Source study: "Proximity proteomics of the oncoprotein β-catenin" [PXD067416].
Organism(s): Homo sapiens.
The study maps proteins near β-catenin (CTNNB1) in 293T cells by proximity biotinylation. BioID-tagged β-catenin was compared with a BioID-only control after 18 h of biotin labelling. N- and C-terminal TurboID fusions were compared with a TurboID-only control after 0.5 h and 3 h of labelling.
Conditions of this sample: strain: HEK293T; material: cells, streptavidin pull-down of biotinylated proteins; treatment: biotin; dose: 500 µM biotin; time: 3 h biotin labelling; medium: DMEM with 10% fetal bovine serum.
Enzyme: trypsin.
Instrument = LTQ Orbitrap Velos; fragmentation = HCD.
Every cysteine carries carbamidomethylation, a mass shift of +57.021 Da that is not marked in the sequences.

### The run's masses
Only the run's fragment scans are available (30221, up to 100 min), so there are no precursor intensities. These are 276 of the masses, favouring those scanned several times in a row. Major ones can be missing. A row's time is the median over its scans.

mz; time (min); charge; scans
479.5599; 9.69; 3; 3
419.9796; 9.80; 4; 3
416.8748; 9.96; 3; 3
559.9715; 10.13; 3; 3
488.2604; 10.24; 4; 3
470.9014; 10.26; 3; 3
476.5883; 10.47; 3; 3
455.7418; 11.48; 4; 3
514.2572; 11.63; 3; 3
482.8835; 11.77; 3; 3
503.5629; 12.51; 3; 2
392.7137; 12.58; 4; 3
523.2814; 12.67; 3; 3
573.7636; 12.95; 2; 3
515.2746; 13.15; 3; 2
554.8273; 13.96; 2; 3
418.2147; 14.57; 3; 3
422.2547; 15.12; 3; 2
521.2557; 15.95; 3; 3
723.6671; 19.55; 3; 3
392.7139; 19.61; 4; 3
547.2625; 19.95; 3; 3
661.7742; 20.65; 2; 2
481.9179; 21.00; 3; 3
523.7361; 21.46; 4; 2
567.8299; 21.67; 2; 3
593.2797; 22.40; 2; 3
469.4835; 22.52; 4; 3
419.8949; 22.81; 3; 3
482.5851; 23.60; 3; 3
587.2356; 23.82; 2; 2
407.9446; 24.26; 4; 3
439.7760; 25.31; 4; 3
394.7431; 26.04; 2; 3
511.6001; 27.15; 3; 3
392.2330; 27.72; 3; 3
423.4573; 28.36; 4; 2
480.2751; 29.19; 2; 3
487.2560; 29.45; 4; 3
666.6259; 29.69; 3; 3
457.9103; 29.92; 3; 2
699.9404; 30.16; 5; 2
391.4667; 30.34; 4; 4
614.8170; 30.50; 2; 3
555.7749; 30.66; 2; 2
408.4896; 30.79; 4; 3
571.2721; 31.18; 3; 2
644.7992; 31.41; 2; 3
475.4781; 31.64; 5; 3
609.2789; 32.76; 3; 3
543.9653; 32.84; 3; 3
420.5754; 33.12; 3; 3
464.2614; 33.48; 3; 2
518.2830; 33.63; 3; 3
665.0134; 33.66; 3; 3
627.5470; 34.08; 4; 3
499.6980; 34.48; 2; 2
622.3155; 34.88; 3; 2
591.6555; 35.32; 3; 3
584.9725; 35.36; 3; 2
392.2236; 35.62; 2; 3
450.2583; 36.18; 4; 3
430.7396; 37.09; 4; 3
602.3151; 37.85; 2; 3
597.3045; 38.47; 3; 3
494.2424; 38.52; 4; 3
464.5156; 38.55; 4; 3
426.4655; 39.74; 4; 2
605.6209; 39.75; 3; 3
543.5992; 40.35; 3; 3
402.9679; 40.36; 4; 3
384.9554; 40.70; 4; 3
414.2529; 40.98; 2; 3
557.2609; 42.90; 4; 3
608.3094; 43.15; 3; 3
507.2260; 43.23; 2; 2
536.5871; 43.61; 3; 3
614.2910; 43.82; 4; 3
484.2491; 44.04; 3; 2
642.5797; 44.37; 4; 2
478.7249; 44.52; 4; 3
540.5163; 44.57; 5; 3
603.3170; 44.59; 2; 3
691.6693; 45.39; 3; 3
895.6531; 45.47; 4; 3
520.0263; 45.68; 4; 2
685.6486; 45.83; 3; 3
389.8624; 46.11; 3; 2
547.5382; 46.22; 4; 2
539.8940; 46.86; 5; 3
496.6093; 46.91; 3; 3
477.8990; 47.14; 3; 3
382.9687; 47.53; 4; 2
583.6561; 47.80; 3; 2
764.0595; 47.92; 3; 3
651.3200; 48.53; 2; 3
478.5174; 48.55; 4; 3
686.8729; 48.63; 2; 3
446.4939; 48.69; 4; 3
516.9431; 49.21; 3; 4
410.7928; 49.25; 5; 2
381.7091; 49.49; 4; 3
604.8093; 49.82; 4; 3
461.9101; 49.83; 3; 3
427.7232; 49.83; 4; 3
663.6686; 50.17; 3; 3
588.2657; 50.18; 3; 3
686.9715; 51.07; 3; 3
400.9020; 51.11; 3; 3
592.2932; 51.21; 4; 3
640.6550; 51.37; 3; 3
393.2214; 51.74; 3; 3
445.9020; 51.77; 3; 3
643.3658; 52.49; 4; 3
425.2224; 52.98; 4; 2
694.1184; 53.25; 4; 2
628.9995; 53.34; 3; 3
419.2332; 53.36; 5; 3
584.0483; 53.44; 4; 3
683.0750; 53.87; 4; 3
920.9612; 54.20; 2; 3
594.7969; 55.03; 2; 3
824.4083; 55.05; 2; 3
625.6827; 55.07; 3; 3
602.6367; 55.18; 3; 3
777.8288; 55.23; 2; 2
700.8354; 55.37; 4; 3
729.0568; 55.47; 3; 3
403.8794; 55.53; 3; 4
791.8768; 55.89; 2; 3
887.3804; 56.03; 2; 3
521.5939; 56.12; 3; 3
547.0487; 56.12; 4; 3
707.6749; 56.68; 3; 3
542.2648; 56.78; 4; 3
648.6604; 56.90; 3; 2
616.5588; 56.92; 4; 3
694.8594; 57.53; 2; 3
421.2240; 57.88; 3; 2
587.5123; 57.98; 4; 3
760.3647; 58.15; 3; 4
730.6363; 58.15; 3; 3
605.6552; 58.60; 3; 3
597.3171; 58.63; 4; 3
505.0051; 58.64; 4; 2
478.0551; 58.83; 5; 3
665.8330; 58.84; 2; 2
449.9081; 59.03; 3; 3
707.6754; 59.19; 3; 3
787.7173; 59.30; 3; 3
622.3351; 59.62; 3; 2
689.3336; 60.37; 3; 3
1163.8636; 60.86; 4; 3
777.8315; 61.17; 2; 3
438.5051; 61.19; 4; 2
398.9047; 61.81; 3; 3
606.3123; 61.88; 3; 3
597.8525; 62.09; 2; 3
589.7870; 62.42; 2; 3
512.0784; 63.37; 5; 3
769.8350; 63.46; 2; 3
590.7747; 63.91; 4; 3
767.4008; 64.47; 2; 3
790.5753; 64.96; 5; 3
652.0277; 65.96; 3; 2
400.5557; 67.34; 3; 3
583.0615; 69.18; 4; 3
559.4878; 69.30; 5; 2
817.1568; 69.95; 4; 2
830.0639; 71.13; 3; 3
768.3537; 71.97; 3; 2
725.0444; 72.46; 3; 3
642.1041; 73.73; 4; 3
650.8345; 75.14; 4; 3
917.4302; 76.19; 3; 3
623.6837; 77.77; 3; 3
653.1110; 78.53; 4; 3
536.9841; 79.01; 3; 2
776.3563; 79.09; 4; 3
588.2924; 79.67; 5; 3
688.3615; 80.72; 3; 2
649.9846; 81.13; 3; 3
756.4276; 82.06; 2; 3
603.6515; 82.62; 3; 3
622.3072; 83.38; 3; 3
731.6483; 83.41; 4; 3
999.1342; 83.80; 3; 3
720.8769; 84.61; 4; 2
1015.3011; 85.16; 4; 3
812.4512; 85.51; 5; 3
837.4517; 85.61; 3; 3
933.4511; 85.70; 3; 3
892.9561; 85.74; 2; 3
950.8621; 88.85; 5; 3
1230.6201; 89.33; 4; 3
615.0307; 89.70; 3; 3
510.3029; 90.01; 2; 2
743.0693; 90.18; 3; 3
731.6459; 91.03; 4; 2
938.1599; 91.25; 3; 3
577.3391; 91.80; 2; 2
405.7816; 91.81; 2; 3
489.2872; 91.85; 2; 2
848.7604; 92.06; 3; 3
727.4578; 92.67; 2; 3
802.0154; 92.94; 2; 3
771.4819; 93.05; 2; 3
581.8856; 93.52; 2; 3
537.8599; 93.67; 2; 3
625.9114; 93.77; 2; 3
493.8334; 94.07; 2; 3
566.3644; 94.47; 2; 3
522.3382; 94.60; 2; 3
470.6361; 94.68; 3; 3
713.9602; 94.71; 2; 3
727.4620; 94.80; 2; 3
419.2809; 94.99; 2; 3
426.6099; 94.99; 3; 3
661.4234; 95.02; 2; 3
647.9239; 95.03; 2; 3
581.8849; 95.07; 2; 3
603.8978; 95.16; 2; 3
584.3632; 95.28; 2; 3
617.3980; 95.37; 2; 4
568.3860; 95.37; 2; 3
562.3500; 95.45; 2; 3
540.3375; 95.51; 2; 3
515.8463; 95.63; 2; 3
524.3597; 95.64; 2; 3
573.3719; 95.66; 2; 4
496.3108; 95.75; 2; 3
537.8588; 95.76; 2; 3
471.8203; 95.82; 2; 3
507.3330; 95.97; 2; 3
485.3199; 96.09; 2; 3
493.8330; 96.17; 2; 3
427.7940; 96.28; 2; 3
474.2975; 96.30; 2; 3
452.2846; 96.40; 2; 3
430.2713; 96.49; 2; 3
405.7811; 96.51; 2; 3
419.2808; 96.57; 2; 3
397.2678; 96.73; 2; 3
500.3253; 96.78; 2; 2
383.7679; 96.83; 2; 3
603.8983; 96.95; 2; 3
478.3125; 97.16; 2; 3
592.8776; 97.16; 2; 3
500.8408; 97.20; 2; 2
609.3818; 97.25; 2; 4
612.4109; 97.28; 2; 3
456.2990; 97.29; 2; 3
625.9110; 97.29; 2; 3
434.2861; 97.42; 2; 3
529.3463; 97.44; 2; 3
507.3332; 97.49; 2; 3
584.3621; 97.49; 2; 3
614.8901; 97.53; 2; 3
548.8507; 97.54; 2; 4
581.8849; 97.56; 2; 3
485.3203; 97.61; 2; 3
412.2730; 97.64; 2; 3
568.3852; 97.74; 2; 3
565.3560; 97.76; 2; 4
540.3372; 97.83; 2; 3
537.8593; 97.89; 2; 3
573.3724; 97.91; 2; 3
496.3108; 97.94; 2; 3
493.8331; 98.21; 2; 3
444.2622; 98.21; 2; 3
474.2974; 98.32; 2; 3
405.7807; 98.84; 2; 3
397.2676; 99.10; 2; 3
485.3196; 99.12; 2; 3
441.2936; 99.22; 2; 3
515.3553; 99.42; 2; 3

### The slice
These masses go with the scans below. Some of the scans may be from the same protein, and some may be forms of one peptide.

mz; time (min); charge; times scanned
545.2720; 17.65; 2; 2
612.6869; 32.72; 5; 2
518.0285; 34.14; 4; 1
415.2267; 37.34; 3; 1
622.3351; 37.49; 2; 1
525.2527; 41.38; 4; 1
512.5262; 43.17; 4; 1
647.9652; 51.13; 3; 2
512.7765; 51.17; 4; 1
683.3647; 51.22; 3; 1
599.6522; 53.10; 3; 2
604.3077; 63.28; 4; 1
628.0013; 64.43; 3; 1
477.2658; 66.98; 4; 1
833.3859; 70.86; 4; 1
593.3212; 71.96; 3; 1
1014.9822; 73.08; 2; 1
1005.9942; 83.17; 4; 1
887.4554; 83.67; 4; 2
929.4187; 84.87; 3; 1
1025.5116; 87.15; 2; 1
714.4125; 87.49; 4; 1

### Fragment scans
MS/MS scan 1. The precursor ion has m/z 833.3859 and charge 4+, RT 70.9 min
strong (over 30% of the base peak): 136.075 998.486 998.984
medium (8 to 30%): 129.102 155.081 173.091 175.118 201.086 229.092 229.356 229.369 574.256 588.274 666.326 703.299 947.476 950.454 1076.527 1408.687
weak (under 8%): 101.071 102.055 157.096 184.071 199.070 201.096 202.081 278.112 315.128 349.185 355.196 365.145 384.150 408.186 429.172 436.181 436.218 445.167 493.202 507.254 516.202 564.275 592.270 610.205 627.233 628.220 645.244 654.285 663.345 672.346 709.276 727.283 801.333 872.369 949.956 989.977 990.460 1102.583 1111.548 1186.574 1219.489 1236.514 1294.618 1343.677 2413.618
Leading candidate: AENNSEVGASGYGVPGPTWDRGANLKDYYSR, probable, 90%
Source protein: ATP-dependent RNA helicase A (DHX9, Q08211)
Fragment assignments:
175.118 → y1
588.274 → y4
703.299 → y5
1186.574 → y10
949.956 → y16^2
998.486 → y17^2
1076.527 → y19^2
201.086 → b2
315.128 → b3
429.172 → b4
516.202 → b5
645.244 → b6
801.333 → b8
872.369 → b9
1236.514 → b13
408.186 → y3-NH3
1111.548 → y9-H2O
989.977 → y17-NH3^2
627.233 → b6-H2O
628.220 → b6-NH3
727.283 → b7-NH3
1219.489 → b13-NH3
173.091 → a2
129.102 → internal-VG-CO
155.081 → internal-PG
157.096 → internal-VG
184.071 → internal-NS-H2O
201.096 → internal-NN-CO
202.081 → internal-NS
229.092 → internal-NN
278.112 → internal-GYG
365.145 → internal-SGYG
445.167 → internal-ENNS
654.285 → internal-PGPTWD
102.055 → E immonium
136.075 → Y immonium
950.454 → y16^2 M+1
998.984 → y17^2 M+1

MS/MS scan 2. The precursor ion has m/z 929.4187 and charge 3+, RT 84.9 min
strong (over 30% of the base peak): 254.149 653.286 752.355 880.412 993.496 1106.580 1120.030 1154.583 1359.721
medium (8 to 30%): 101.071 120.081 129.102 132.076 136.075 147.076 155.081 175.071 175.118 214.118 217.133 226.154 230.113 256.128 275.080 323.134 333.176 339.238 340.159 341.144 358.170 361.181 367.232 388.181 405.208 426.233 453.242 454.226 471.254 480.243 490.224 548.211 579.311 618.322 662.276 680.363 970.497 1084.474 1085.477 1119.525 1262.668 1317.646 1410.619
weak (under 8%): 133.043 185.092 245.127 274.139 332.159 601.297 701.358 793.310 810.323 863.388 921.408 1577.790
Leading candidate: SSVNCPFSSQDMKYPSPFFVFGEK with an M+1 precursor, likely, 80%; alternatively SSVNCPFSSQ(deam)DMKYPSPFFVFGEK, unlikely, 10%
The extra dalton could be deamidation or an isotope peak.
Source protein: ATP-dependent RNA helicase A (DHX9, Q08211)
Fragment assignments (first sequence):
333.176 → y3
480.243 → y4
579.311 → y5
970.497 → y8
1154.583 → y10
1317.646 → y11
1119.525 → y19^2
175.071 → b2
274.139 → b3
388.181 → b4
548.211 → b5
129.102 → y1-H2O
256.128 → b3-H2O
147.076 → a2
332.159 → internal-PFS
662.276 → internal-PFSSQD
101.071 → Q immonium
120.081 → F immonium
133.043 → C(cam) immonium
136.075 → Y immonium
1120.030 → y19^2 M+1

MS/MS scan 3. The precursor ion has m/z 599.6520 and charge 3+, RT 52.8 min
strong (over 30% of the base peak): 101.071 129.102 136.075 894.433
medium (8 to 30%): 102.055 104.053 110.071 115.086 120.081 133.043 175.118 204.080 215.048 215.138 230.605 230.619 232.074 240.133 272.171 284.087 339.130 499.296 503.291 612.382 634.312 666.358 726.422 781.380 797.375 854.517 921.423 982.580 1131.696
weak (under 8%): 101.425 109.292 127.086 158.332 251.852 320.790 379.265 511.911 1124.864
Leading candidate: ACQQLDVQKNIQVPR, confident, 99%
Source protein: G patch domain-containing protein 11 (GPATCH11, Q8N954)
Fragment assignments:
175.118 → y1
272.171 → y2
499.296 → y4
612.382 → y5
726.422 → y6
854.517 → y7
982.580 → y8
232.074 → b2
204.080 → a2
101.071 → Q immonium
133.043 → C(cam) immonium

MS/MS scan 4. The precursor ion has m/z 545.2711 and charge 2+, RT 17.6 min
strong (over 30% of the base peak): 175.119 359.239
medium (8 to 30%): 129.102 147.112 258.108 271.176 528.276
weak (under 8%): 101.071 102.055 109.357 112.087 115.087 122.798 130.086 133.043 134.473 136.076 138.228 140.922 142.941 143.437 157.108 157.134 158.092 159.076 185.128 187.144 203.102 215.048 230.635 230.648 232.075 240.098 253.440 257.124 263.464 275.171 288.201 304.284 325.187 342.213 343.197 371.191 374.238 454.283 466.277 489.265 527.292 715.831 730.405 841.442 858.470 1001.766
Relative to scan 3, this peptide measures about 707.41 Da lighter. Recurring here: that scan's b2. Moved by the same mass: scan 3's y7 to 147.112 (y1 here), y8 to 275.171 (y2 here).
Leading candidate: ACQQLDVQK, probable, 90%
Source protein: G patch domain-containing protein 11 (GPATCH11, Q8N954)
Fragment assignments:
147.112 → y1
275.171 → y2
374.238 → y3
489.265 → y4
730.405 → y6
858.470 → y7
232.075 → b2
129.102 → y1-H2O
130.086 → y1-NH3
841.442 → y7-NH3
101.071 → Q immonium
133.043 → C(cam) immonium

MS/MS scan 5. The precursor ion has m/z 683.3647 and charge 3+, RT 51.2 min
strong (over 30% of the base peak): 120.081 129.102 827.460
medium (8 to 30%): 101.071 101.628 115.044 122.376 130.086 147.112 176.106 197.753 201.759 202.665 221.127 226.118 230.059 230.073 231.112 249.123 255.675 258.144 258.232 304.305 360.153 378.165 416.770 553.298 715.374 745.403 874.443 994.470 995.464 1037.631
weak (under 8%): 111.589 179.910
Leading candidate: FTELKGTGCKVPQDVLQK, probable, 90%
Source protein: Selenide, water dikinase 1 (SEPHS1, P49903)
Fragment assignments:
147.112 → y1
827.460 → y7
715.374 → y13^2
249.123 → b2
378.165 → b3
994.470 → b9
129.102 → y1-H2O
130.086 → y1-NH3
258.144 → y2-NH3
231.112 → b2-H2O
360.153 → b3-H2O
221.127 → a2
226.118 → internal-PQ
553.298 → internal-PQDVL
101.071 → Q immonium
120.081 → F immonium

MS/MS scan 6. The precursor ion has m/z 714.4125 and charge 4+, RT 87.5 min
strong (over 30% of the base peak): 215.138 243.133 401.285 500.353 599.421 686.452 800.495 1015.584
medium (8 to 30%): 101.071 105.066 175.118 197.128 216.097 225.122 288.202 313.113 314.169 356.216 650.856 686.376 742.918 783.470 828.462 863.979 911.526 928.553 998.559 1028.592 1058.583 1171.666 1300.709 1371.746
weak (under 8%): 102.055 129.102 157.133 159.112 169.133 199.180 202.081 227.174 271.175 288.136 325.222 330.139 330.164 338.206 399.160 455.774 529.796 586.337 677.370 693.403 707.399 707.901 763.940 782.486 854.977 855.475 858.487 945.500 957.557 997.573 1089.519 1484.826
Leading candidate: ELLPVKKFESEILEAISQNSVVIIR, confident, 99%
Source protein: ATP-dependent RNA helicase A (DHX9, Q08211)
Fragment assignments:
175.118 → y1
288.202 → y2
401.285 → y3
500.353 → y4
599.421 → y5
686.452 → y6
800.495 → y7
928.553 → y8
1015.584 → y9
243.133 → b2
356.216 → b3
1171.666 → b10
586.337 → b10^2
1300.709 → b11
650.856 → b11^2
707.399 → b12^2
763.940 → b13^2
828.462 → b14^2
863.979 → b15^2
271.175 → y2-NH3
782.486 → y7-H2O
783.470 → y7-NH3
911.526 → y8-NH3
455.774 → y8-H2O^2
997.573 → y9-H2O
998.559 → y9-NH3
225.122 → b2-H2O
338.206 → b3-H2O
854.977 → b15-H2O^2
855.475 → b15-NH3^2
102.055 → a1
215.138 → a2
169.133 → internal-PV-CO
197.128 → internal-PV
199.180 → internal-LL-CO
202.081 → internal-NS
216.097 → internal-SQ
227.174 → internal-LL
314.169 → internal-LEA
325.222 → internal-PVK
330.139 → internal-SQN
330.164 → internal-SEI
101.071 → Q immonium
707.901 → b12^2 M+1

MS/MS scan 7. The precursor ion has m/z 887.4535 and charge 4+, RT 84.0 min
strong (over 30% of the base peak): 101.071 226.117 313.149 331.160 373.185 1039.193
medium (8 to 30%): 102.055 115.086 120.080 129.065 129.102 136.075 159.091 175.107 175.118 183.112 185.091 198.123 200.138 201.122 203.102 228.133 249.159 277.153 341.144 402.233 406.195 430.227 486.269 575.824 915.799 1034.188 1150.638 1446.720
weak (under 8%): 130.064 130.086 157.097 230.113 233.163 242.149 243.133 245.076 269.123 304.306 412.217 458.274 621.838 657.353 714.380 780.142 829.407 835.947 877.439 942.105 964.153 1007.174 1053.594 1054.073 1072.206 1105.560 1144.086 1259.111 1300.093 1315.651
Leading candidate: TTQVPQFILDDFIQNDRAAECNIVVTQPRR with an M+2 precursor, probable, 85%
Source protein: ATP-dependent RNA helicase A (DHX9, Q08211)
Fragment assignments:
175.118 → y1
621.838 → y10^2
1144.086 → y19^2
1259.111 → y21^2
1315.651 → y22^2
877.439 → y22^3
964.153 → y24^3
1039.193 → y26^3
1072.206 → y27^3
203.102 → b2
331.160 → b3
430.227 → b4
185.091 → b2-H2O
313.149 → b3-H2O
412.217 → b4-H2O
175.107 → a2
402.233 → a4
373.185 → internal-PQF
486.269 → internal-PQFI
714.380 → internal-PQFILD
101.071 → Q immonium
102.055 → E immonium
120.080 → F immonium

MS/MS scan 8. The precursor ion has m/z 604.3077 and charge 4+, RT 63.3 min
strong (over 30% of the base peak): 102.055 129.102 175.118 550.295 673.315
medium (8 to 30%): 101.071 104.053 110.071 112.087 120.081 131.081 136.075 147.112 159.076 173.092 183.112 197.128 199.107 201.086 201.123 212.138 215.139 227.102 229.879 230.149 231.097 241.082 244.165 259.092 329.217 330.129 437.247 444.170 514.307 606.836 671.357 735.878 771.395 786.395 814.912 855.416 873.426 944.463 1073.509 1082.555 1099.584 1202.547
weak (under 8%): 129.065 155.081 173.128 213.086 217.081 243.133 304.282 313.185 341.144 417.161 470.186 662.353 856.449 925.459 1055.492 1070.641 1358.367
Leading candidate: TKVGDGDLSAEEIPENEVSLRR, confident, 98%
Source protein: Ribosomal RNA processing protein 1 homolog B (RRP1B, Q14684)
Fragment assignments:
175.118 → y1
437.247 → y7^2
1099.584 → y9
550.295 → y9^2
606.836 → y10^2
671.357 → y11^2
735.878 → y12^2
771.395 → y13^2
814.912 → y14^2
230.149 → b2
329.217 → b3
673.315 → b7
786.395 → b8
873.426 → b9
944.463 → b10
1073.509 → b11
1202.547 → b12
514.307 → y4-NH3
1082.555 → y9-NH3
662.353 → y11-H2O^2
212.138 → b2-H2O
855.416 → b9-H2O
1055.492 → b11-H2O
131.081 → internal-SA-CO
159.076 → internal-SA
173.092 → internal-AE-CO
173.128 → internal-LS-CO
183.112 → internal-LS-H2O
199.107 → internal-PE-CO
201.086 → internal-AE
201.123 → internal-LS
215.139 → internal-EI-CO
227.102 → internal-PE
231.097 → internal-EE-CO
241.082 → internal-EE-H2O
243.133 → internal-EI
259.092 → internal-EE
330.129 → internal-AEE
341.144 → internal-PEN
417.161 → internal-SAEE
470.186 → internal-PENE
102.055 → E immonium
112.087 → R-NH3 immonium

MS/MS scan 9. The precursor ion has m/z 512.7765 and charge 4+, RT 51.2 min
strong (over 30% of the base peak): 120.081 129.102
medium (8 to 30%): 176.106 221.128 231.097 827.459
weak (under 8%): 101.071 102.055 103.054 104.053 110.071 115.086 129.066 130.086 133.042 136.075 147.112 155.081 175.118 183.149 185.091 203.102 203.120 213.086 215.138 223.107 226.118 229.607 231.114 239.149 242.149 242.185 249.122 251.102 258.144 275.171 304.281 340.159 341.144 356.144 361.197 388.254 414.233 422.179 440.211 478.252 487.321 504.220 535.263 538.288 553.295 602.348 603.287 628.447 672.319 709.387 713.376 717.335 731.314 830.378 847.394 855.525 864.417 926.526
Same neutral mass as scan 5, at another charge and at about the same time. Recurring here: scan 5's b2, y1 and y7.
Leading candidate: FTELKGTGCKVPQDVLQK, probable, 90%
Source protein: Selenide, water dikinase 1 (SEPHS1, P49903)
Fragment assignments:
147.112 → y1
275.171 → y2
388.254 → y3
487.321 → y4
602.348 → y5
827.459 → y7
414.233 → y7^2
926.526 → y8
249.122 → b2
129.102 → y1-H2O
130.086 → y1-NH3
258.144 → y2-NH3
713.376 → y6-NH3
231.114 → b2-H2O
221.128 → a2
203.102 → internal-TE-CO
213.086 → internal-TE-H2O
226.118 → internal-PQ
231.097 → internal-TE
242.149 → internal-LQ
242.185 → internal-LK
341.144 → internal-PQD
440.211 → internal-VPQD
553.295 → internal-PQDVL
101.071 → Q immonium
102.055 → E immonium
120.081 → F immonium
133.042 → C(cam) immonium
Probably co-isolated: VRPGFCFHLCSR (3+), giving y1 175.118, y3 422.179, y4 535.263, y5 672.319, b7 864.417

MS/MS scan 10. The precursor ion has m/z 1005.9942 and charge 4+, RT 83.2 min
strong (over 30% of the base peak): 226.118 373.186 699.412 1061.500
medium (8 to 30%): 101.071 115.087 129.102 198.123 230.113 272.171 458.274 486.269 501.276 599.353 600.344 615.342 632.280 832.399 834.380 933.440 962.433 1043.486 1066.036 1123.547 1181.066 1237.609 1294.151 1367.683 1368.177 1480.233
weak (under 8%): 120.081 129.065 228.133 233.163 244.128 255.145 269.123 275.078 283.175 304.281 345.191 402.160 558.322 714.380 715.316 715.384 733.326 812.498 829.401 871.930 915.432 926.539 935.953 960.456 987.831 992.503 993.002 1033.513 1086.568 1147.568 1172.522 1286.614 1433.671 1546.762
Leading candidate: GATGCGKTTQVPQFILDDFIQNDRAAECNIVVTQPR with an M+1 precursor, confident, 99%
Source protein: ATP-dependent RNA helicase A (DHX9, Q08211)
Fragment assignments:
272.171 → y2
501.276 → y4
600.344 → y5
699.412 → y6
812.498 → y7
926.539 → y8
1086.568 → y9
871.930 → y15^2
935.953 → y16^2
992.503 → y17^2
1066.036 → y18^2
1123.547 → y19^2
1181.066 → y20^2
1237.609 → y21^2
1294.151 → y22^2
1480.233 → y25^2
129.065 → b2
230.113 → b3
632.280 → b7
733.326 → b8
834.380 → b9
962.433 → b10
1061.500 → b11
1286.614 → b13
1433.671 → b14
1546.762 → b15
255.145 → y2-NH3
269.123 → b4-H2O
715.316 → b8-H2O
1043.486 → b11-H2O
101.071 → a2
1033.513 → a11
198.123 → internal-PQ-CO
226.118 → internal-PQ
228.133 → internal-QV
275.078 → internal-CN
373.186 → internal-PQF
486.269 → internal-PQFI
599.353 → internal-PQFIL
714.380 → internal-PQFILD
120.081 → F immonium
715.384 → internal-PQFILD M+1
993.002 → y17^2 M+1

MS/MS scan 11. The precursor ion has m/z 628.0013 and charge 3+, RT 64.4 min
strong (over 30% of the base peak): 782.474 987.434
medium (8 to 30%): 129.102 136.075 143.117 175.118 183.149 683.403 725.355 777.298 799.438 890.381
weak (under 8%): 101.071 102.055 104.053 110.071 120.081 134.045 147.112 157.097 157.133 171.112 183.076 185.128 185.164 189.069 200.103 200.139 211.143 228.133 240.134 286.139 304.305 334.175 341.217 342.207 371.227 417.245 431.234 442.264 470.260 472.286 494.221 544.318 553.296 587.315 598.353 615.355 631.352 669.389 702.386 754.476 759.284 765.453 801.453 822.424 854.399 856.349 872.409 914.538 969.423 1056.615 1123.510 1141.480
Leading candidate: IAKEIQVIPLQRDDED, confident, 99%
Source protein: Inositol monophosphatase 1 (IMPA1, P29218)
Fragment assignments:
134.045 → y1
777.298 → y6
890.381 → y7
987.434 → y8
494.221 → y8^2
185.128 → b2
442.264 → b4
683.403 → b6
342.207 → b6^2
782.474 → b7
759.284 → y6-H2O
969.423 → y8-H2O
765.453 → b7-NH3
801.453 → b14-H2O^2
157.133 → a2
754.476 → a7
183.149 → internal-IP-CO
200.139 → internal-AK
211.143 → internal-IP
228.133 → internal-QV
341.217 → internal-IQV
371.227 → internal-KEI
470.260 → internal-EIQV
725.355 → internal-PLQRDD
101.071 → Q immonium
102.055 → E immonium

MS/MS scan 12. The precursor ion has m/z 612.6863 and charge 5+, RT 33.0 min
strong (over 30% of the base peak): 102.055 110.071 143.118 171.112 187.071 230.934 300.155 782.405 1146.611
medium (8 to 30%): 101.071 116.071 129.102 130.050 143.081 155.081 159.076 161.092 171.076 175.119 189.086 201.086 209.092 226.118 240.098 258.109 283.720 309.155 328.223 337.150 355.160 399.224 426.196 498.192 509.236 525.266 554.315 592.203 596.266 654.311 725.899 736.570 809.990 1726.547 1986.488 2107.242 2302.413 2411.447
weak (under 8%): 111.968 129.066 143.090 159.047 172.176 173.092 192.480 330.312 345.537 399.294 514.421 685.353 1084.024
Leading candidate: VAEPGAEATSSTGEESGSEHPPAVPMHNKR, probable, 90%
Source protein: Ribosomal RNA processing protein 1 homolog B (RRP1B, Q14684)
Fragment assignments:
175.119 → y1
554.315 → y4
685.353 → y5
782.405 → y6
1146.611 → y10
171.112 → b2
300.155 → b3
525.266 → b6
654.311 → b7
143.118 → a2
226.118 → internal-PGA
240.098 → internal-GAE-H2O
258.109 → internal-GAE
355.160 → internal-AEPG
426.196 → internal-PGAEA
102.055 → E immonium
110.071 → H immonium

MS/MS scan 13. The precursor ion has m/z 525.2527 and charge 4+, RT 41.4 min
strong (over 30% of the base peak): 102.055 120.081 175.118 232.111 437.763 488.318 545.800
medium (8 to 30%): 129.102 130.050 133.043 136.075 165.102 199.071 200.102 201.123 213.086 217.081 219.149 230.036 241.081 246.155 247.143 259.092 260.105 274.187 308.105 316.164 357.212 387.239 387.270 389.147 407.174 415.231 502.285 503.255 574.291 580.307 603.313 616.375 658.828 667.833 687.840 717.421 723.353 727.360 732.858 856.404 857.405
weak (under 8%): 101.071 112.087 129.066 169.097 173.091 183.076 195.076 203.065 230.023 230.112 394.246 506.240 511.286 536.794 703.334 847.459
Leading candidate: VFCVEEEDSESSLQKRR, confident, 99%
Source protein: Ribosomal RNA processing protein 1 homolog B (RRP1B, Q14684)
Fragment assignments:
175.118 → y1
394.246 → y6^2
437.763 → y7^2
502.285 → y8^2
545.800 → y9^2
603.313 → y10^2
667.833 → y11^2
247.143 → b2
407.174 → b3
506.240 → b4
536.794 → y9-H2O^2
658.828 → y11-H2O^2
723.353 → y12-H2O^2
219.149 → a2
389.147 → internal-CVE
101.071 → Q immonium
102.055 → E immonium
112.087 → R-NH3 immonium
120.081 → F immonium
133.043 → C(cam) immonium

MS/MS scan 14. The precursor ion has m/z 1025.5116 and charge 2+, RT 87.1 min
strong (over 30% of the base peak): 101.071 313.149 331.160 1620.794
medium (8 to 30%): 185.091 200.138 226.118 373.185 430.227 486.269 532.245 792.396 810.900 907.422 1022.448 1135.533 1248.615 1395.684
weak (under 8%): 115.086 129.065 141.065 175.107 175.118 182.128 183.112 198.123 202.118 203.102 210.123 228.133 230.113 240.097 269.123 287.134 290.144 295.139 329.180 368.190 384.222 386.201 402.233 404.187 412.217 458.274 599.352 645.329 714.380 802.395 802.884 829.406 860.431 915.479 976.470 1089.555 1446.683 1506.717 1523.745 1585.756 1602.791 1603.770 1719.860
Leading candidate: TTQVPQFILDDFIQNDR, confident, 99%
Source protein: ATP-dependent RNA helicase A (DHX9, Q08211)
Fragment assignments:
175.118 → y1
290.144 → y2
404.187 → y3
532.245 → y4
645.329 → y5
792.396 → y6
907.422 → y7
1022.448 → y8
1135.533 → y9
1248.615 → y10
1395.684 → y11
1523.745 → y12
1620.794 → y13
810.900 → y13^2
1719.860 → y14
860.431 → y14^2
203.102 → b2
331.160 → b3
430.227 → b4
1506.717 → y12-NH3
1602.791 → y13-H2O
1603.770 → y13-NH3
185.091 → b2-H2O
313.149 → b3-H2O
412.217 → b4-H2O
175.107 → a2
402.233 → a4
198.123 → internal-PQ-CO
200.138 → internal-QV-CO
202.118 → internal-TQ-CO
226.118 → internal-PQ
228.133 → internal-QV
230.113 → internal-TQ
329.180 → internal-TQV
373.185 → internal-PQF
486.269 → internal-PQFI
599.352 → internal-PQFIL
714.380 → internal-PQFILD
101.071 → Q immonium

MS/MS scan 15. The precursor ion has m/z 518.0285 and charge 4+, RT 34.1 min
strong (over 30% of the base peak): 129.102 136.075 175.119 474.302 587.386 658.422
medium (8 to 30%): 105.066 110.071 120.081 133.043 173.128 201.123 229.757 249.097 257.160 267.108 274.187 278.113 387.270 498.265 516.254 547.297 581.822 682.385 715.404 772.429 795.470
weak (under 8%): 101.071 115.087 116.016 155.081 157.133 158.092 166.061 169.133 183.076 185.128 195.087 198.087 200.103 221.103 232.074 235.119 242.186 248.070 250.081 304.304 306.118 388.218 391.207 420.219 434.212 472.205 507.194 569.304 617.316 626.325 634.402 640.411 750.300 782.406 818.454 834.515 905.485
Leading candidate: EHGSNKKLAAQSCALSLVR, confident, 99%
Source protein: ATP-dependent RNA helicase A (DHX9, Q08211)
Fragment assignments:
175.119 → y1
274.187 → y2
387.270 → y3
474.302 → y4
587.386 → y5
658.422 → y6
818.454 → y7
905.485 → y8
267.108 → b2
626.325 → b12^2
158.092 → y1-NH3
257.160 → y2-NH3
640.411 → y6-H2O
249.097 → b2-H2O
306.118 → b3-H2O
507.194 → b5-H2O
617.316 → b12-H2O^2
157.133 → internal-LA-CO
173.128 → internal-LS-CO
185.128 → internal-LA
195.087 → internal-HG
200.103 → internal-AQ
201.123 → internal-LS
232.074 → internal-CA
242.186 → internal-KL
248.070 → internal-SC
101.071 → Q immonium
110.071 → H immonium
133.043 → C(cam) immonium
Probably co-isolated: RYNIPHGPVVGSTR (3+), giving y4 420.219, b3 434.212, b4 547.297, y7 715.404, y8 772.429

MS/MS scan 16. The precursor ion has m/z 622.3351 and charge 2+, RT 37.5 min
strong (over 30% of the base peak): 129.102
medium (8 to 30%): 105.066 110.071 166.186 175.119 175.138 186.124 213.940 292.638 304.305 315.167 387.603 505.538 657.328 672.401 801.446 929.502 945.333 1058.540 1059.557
Leading candidate: GKEQELLEAAR, confident, 99%
Source protein: Ankyrin repeat and SAM domain-containing protein 1A (ANKS1A, Q92625)
Fragment assignments:
175.119 → y1
672.401 → y6
801.446 → y7
929.502 → y8
1058.540 → y9
186.124 → b2
315.167 → b3

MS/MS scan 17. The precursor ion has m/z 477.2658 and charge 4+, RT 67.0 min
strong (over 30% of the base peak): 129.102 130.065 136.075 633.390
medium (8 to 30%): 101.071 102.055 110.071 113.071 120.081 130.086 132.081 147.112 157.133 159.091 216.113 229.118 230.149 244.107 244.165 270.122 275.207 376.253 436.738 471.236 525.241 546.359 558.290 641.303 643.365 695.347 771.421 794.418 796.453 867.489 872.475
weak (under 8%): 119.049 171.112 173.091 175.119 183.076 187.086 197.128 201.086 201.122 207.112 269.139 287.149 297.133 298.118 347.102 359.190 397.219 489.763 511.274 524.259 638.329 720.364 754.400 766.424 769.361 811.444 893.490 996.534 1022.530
Leading candidate: QLYHLGVVEAYSGLTKK, confident, 99%
Source protein: ATP-dependent RNA helicase A (DHX9, Q08211)
Fragment assignments:
147.112 → y1
275.207 → y2
376.253 → y3
546.359 → y5
633.390 → y6
796.453 → y7
867.489 → y8
996.534 → y9
811.444 → b7
129.102 → y1-H2O
130.086 → y1-NH3
489.763 → y9-H2O^2
524.259 → b4-H2O
525.241 → b4-NH3
638.329 → b5-NH3
695.347 → b6-NH3
794.418 → b7-NH3
397.219 → b7-H2O^2
893.490 → b8-NH3
1022.530 → b9-NH3
511.274 → b9-H2O^2
101.071 → a1
171.112 → internal-LG
173.091 → internal-EA-CO
183.076 → internal-EA-H2O
201.086 → internal-EA
201.122 → internal-VE-CO
229.118 → internal-VE
230.149 → internal-TK
359.190 → internal-SGLT
471.236 → internal-YHLG
102.055 → E immonium
110.071 → H immonium
136.075 → Y immonium

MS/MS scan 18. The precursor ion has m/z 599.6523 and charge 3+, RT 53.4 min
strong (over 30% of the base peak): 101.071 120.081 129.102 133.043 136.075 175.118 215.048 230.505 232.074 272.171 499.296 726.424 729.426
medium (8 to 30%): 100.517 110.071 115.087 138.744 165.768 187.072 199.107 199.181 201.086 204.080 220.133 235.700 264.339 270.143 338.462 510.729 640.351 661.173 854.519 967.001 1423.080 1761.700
Same precursor as scan 3. Shared peaks include scan 3's b2, y1, y2, y4, y6 and y7.
Leading candidate: ACQQLDVQKNIQVPR, probable, 90%
Source protein: G patch domain-containing protein 11 (GPATCH11, Q8N954)
Fragment assignments:
175.118 → y1
272.171 → y2
499.296 → y4
726.424 → y6
854.519 → y7
232.074 → b2
204.080 → a2
101.071 → Q immonium
133.043 → C(cam) immonium

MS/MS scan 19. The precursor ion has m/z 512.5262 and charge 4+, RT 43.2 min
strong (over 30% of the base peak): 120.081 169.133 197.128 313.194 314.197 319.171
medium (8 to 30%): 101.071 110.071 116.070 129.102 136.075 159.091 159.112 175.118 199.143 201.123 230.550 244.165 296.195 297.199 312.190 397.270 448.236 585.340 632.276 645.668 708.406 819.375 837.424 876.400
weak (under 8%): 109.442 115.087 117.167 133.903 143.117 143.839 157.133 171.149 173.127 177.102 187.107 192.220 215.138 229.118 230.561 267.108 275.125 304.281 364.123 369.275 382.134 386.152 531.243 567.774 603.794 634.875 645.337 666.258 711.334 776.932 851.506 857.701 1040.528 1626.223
Leading candidate: IDEHHFVAVALRKPDGSR, confident, 99%
Source protein: L-aminoadipate-semialdehyde dehydrogenase-phosphopantetheinyl transferase (AASDHPPT, Q9NRN7)
Fragment assignments:
175.118 → y1
319.171 → y3
585.340 → y11^2
634.875 → y12^2
708.406 → y13^2
776.932 → y14^2
645.337 → y17^3
229.118 → b2
632.276 → b5
201.123 → a2
364.123 → internal-DEH-H2O
382.134 → internal-DEH
110.071 → H immonium
120.081 → F immonium
645.668 → y17^3 M+1

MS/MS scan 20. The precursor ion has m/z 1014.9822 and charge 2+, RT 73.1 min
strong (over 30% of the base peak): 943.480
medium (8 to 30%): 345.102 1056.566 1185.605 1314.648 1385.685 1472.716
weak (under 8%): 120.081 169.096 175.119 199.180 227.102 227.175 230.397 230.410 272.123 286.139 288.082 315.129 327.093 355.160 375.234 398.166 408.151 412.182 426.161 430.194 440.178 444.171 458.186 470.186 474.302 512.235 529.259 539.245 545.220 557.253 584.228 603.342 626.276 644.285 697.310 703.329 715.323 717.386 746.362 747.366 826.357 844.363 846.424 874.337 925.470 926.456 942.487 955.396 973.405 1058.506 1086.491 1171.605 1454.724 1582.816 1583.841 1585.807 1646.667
Leading candidate: VGDGDLSAEEIPENEVSLR, probable, 90%
Source protein: Ribosomal RNA processing protein 1 homolog B (RRP1B, Q14684)
Fragment assignments:
175.119 → y1
375.234 → y3
474.302 → y4
603.342 → y5
717.386 → y6
846.424 → y7
943.480 → y8
1056.566 → y9
1185.605 → y10
1314.648 → y11
1385.685 → y12
1472.716 → y13
1585.807 → y14
272.123 → b3
444.171 → b5
557.253 → b6
644.285 → b7
715.323 → b8
844.363 → b9
973.405 → b10
1086.491 → b11
925.470 → y8-H2O
926.456 → y8-NH3
426.161 → b5-H2O
539.245 → b6-H2O
626.276 → b7-H2O
697.310 → b8-H2O
826.357 → b9-H2O
955.396 → b10-H2O
529.259 → a6
227.102 → internal-PE
286.139 → internal-GDL
288.082 → internal-DGD
345.102 → internal-GDGD
430.194 → internal-NEVS
470.186 → internal-PENE

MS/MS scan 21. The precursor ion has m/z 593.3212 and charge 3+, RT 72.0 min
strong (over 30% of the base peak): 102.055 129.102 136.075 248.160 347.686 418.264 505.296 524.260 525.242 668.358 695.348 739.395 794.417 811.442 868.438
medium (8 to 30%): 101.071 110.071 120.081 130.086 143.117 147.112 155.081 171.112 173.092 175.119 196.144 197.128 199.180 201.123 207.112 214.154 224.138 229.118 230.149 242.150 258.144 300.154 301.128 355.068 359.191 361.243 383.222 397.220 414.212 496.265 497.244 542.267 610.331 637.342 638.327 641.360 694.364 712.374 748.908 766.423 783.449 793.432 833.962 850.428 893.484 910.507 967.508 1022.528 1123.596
Relative to scan 17, this peptide measures about 128.09 Da lighter. Shared peaks include scan 17's b7 and y1. Shifted by that mass: scan 17's y3 to 248.160 (y2 here), y5 to 418.264 (y4 here), y6 to 505.296 (y5 here), y7 to 668.358 (y6 here), y8 to 739.395 (y7 here).
Leading candidate: QLYHLGVVEAYSGLTK, confident, 99%
Source protein: ATP-dependent RNA helicase A (DHX9, Q08211)
Fragment assignments:
147.112 → y1
248.160 → y2
361.243 → y3
418.264 → y4
505.296 → y5
668.358 → y6
739.395 → y7
868.438 → y8
967.508 → y9
1123.596 → y11
242.150 → b2
542.267 → b4
712.374 → b6
811.442 → b7
910.507 → b8
129.102 → y1-H2O
130.086 → y1-NH3
230.149 → y2-H2O
201.123 → y4-NH3^2
850.428 → y8-H2O
610.331 → y12-NH3^2
224.138 → b2-H2O
524.260 → b4-H2O
525.242 → b4-NH3
638.327 → b5-NH3
694.364 → b6-H2O
695.348 → b6-NH3
347.686 → b6-H2O^2
793.432 → b7-H2O
794.417 → b7-NH3
397.220 → b7-H2O^2
893.484 → b8-NH3
1022.528 → b9-NH3
101.071 → a1
214.154 → a2
783.449 → a7
143.117 → internal-LG-CO
171.112 → internal-LG
229.118 → internal-VE
258.144 → internal-SGL
300.154 → internal-VEA
301.128 → internal-YH
359.191 → internal-SGLT
414.212 → internal-LYH
102.055 → E immonium
110.071 → H immonium
136.075 → Y immonium

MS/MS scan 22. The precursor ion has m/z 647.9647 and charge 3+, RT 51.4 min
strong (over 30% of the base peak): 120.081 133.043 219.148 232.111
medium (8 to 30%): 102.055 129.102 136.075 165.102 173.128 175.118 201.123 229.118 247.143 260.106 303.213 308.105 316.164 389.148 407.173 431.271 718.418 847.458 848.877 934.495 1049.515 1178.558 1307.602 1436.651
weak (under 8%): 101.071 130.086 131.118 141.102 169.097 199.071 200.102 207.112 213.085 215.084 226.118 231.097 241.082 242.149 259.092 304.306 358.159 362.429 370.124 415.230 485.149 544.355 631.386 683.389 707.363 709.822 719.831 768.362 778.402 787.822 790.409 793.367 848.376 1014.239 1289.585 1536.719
Compared with scan 13, this peptide measures about 156.11 Da lighter. Shared peaks include scan 13's b2, b3 and y1.
Leading candidate: VFCVEEEDSESSLQKR, confident, 99%
Source protein: Ribosomal RNA processing protein 1 homolog B (RRP1B, Q14684)
Fragment assignments:
175.118 → y1
303.213 → y2
431.271 → y3
544.355 → y4
631.386 → y5
718.418 → y6
847.458 → y7
934.495 → y8
1049.515 → y9
1178.558 → y10
1307.602 → y11
1436.651 → y12
768.362 → y13^2
848.376 → y14^2
247.143 → b2
407.173 → b3
415.230 → y7-H2O^2
1289.585 → y11-H2O
709.822 → y12-H2O^2
219.148 → a2
173.128 → internal-SL-CO
201.123 → internal-SL
229.118 → internal-VE
231.097 → internal-EE-CO
232.111 → internal-CV-CO
241.082 → internal-EE-H2O
242.149 → internal-LQ
259.092 → internal-EE
260.106 → internal-CV
308.105 → internal-FC
358.159 → internal-VEE
389.148 → internal-CVE
101.071 → Q immonium
102.055 → E immonium
120.081 → F immonium
133.043 → C(cam) immonium
848.877 → y14^2 M+1

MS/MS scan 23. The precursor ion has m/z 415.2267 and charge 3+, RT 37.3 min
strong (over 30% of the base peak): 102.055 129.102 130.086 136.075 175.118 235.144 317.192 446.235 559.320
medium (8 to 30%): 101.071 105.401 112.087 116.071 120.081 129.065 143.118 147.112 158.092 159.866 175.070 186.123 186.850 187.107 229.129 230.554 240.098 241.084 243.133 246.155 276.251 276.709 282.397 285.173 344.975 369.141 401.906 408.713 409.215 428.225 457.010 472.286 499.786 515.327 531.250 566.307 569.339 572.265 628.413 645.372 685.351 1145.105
Leading candidate: GKEQELLEAAR, confident, 98%
Source protein: Ankyrin repeat and SAM domain-containing protein 1A (ANKS1A, Q92625)
Fragment assignments:
175.118 → y1
246.155 → y2
317.192 → y3
446.235 → y4
559.320 → y5
186.123 → b2
572.265 → b5
685.351 → b6
158.092 → y1-NH3
229.129 → y2-NH3
428.225 → y4-H2O
101.071 → Q immonium
102.055 → E immonium
112.087 → R-NH3 immonium

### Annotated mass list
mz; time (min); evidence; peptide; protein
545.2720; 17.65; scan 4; ACQQLDVQK; GPATCH11
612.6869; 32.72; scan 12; VAEPGAEATSSTGEESGSEHPPAVPMHNKR; RRP1B
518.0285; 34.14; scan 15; EHGSNKKLAAQSCALSLVR; DHX9
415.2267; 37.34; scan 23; GKEQELLEAAR; ANKS1A
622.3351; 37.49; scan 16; GKEQELLEAAR; ANKS1A
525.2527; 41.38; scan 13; VFCVEEEDSESSLQKRR; RRP1B
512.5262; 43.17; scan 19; IDEHHFVAVALRKPDGSR; AASDHPPT
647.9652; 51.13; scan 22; VFCVEEEDSESSLQKR; RRP1B
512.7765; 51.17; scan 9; FTELKGTGCKVPQDVLQK; SEPHS1
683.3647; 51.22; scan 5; FTELKGTGCKVPQDVLQK; SEPHS1
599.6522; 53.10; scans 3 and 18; ACQQLDVQKNIQVPR; GPATCH11
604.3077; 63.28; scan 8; TKVGDGDLSAEEIPENEVSLRR; RRP1B
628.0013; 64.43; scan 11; IAKEIQVIPLQRDDED; IMPA1
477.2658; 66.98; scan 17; QLYHLGVVEAYSGLTKK; DHX9
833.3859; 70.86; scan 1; AENNSEVGASGYGVPGPTWDRGANLKDYYSR; DHX9
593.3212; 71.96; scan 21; QLYHLGVVEAYSGLTK; DHX9
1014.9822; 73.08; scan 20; VGDGDLSAEEIPENEVSLR; RRP1B
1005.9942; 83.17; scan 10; GATGCGKTTQVPQFILDDFIQNDRAAECNIVVTQPR with an M+1 precursor; DHX9
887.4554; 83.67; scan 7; TTQVPQFILDDFIQNDRAAECNIVVTQPRR with an M+2 precursor; DHX9
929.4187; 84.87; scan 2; SSVNCPFSSQDMKYPSPFFVFGEK with an M+1 precursor (uncertain); DHX9
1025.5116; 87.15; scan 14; TTQVPQFILDDFIQNDR; DHX9
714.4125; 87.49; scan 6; ELLPVKKFESEILEAISQNSVVIIR; DHX9

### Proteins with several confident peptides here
- Scans 1, 2, 6, 7, 10, 14, 15, 17 and 21: 9 peptides of ATP-dependent RNA helicase A (DHX9, Q08211). These scans cover residues 121-151, 230-265, 386-447 and 1025-1048 of its 1270 residues.
- Scans 3, 4 and 18: 2 peptides of G patch domain-containing protein 11 (GPATCH11, Q8N954). These scans cover residues 194-208 of its 285 residues.
- Scans 8, 12, 13, 20 and 22: 5 peptides of Ribosomal RNA processing protein 1 homolog B (RRP1B, Q14684). These scans cover residues 237-258, 384-400 and 443-472 of its 758 residues.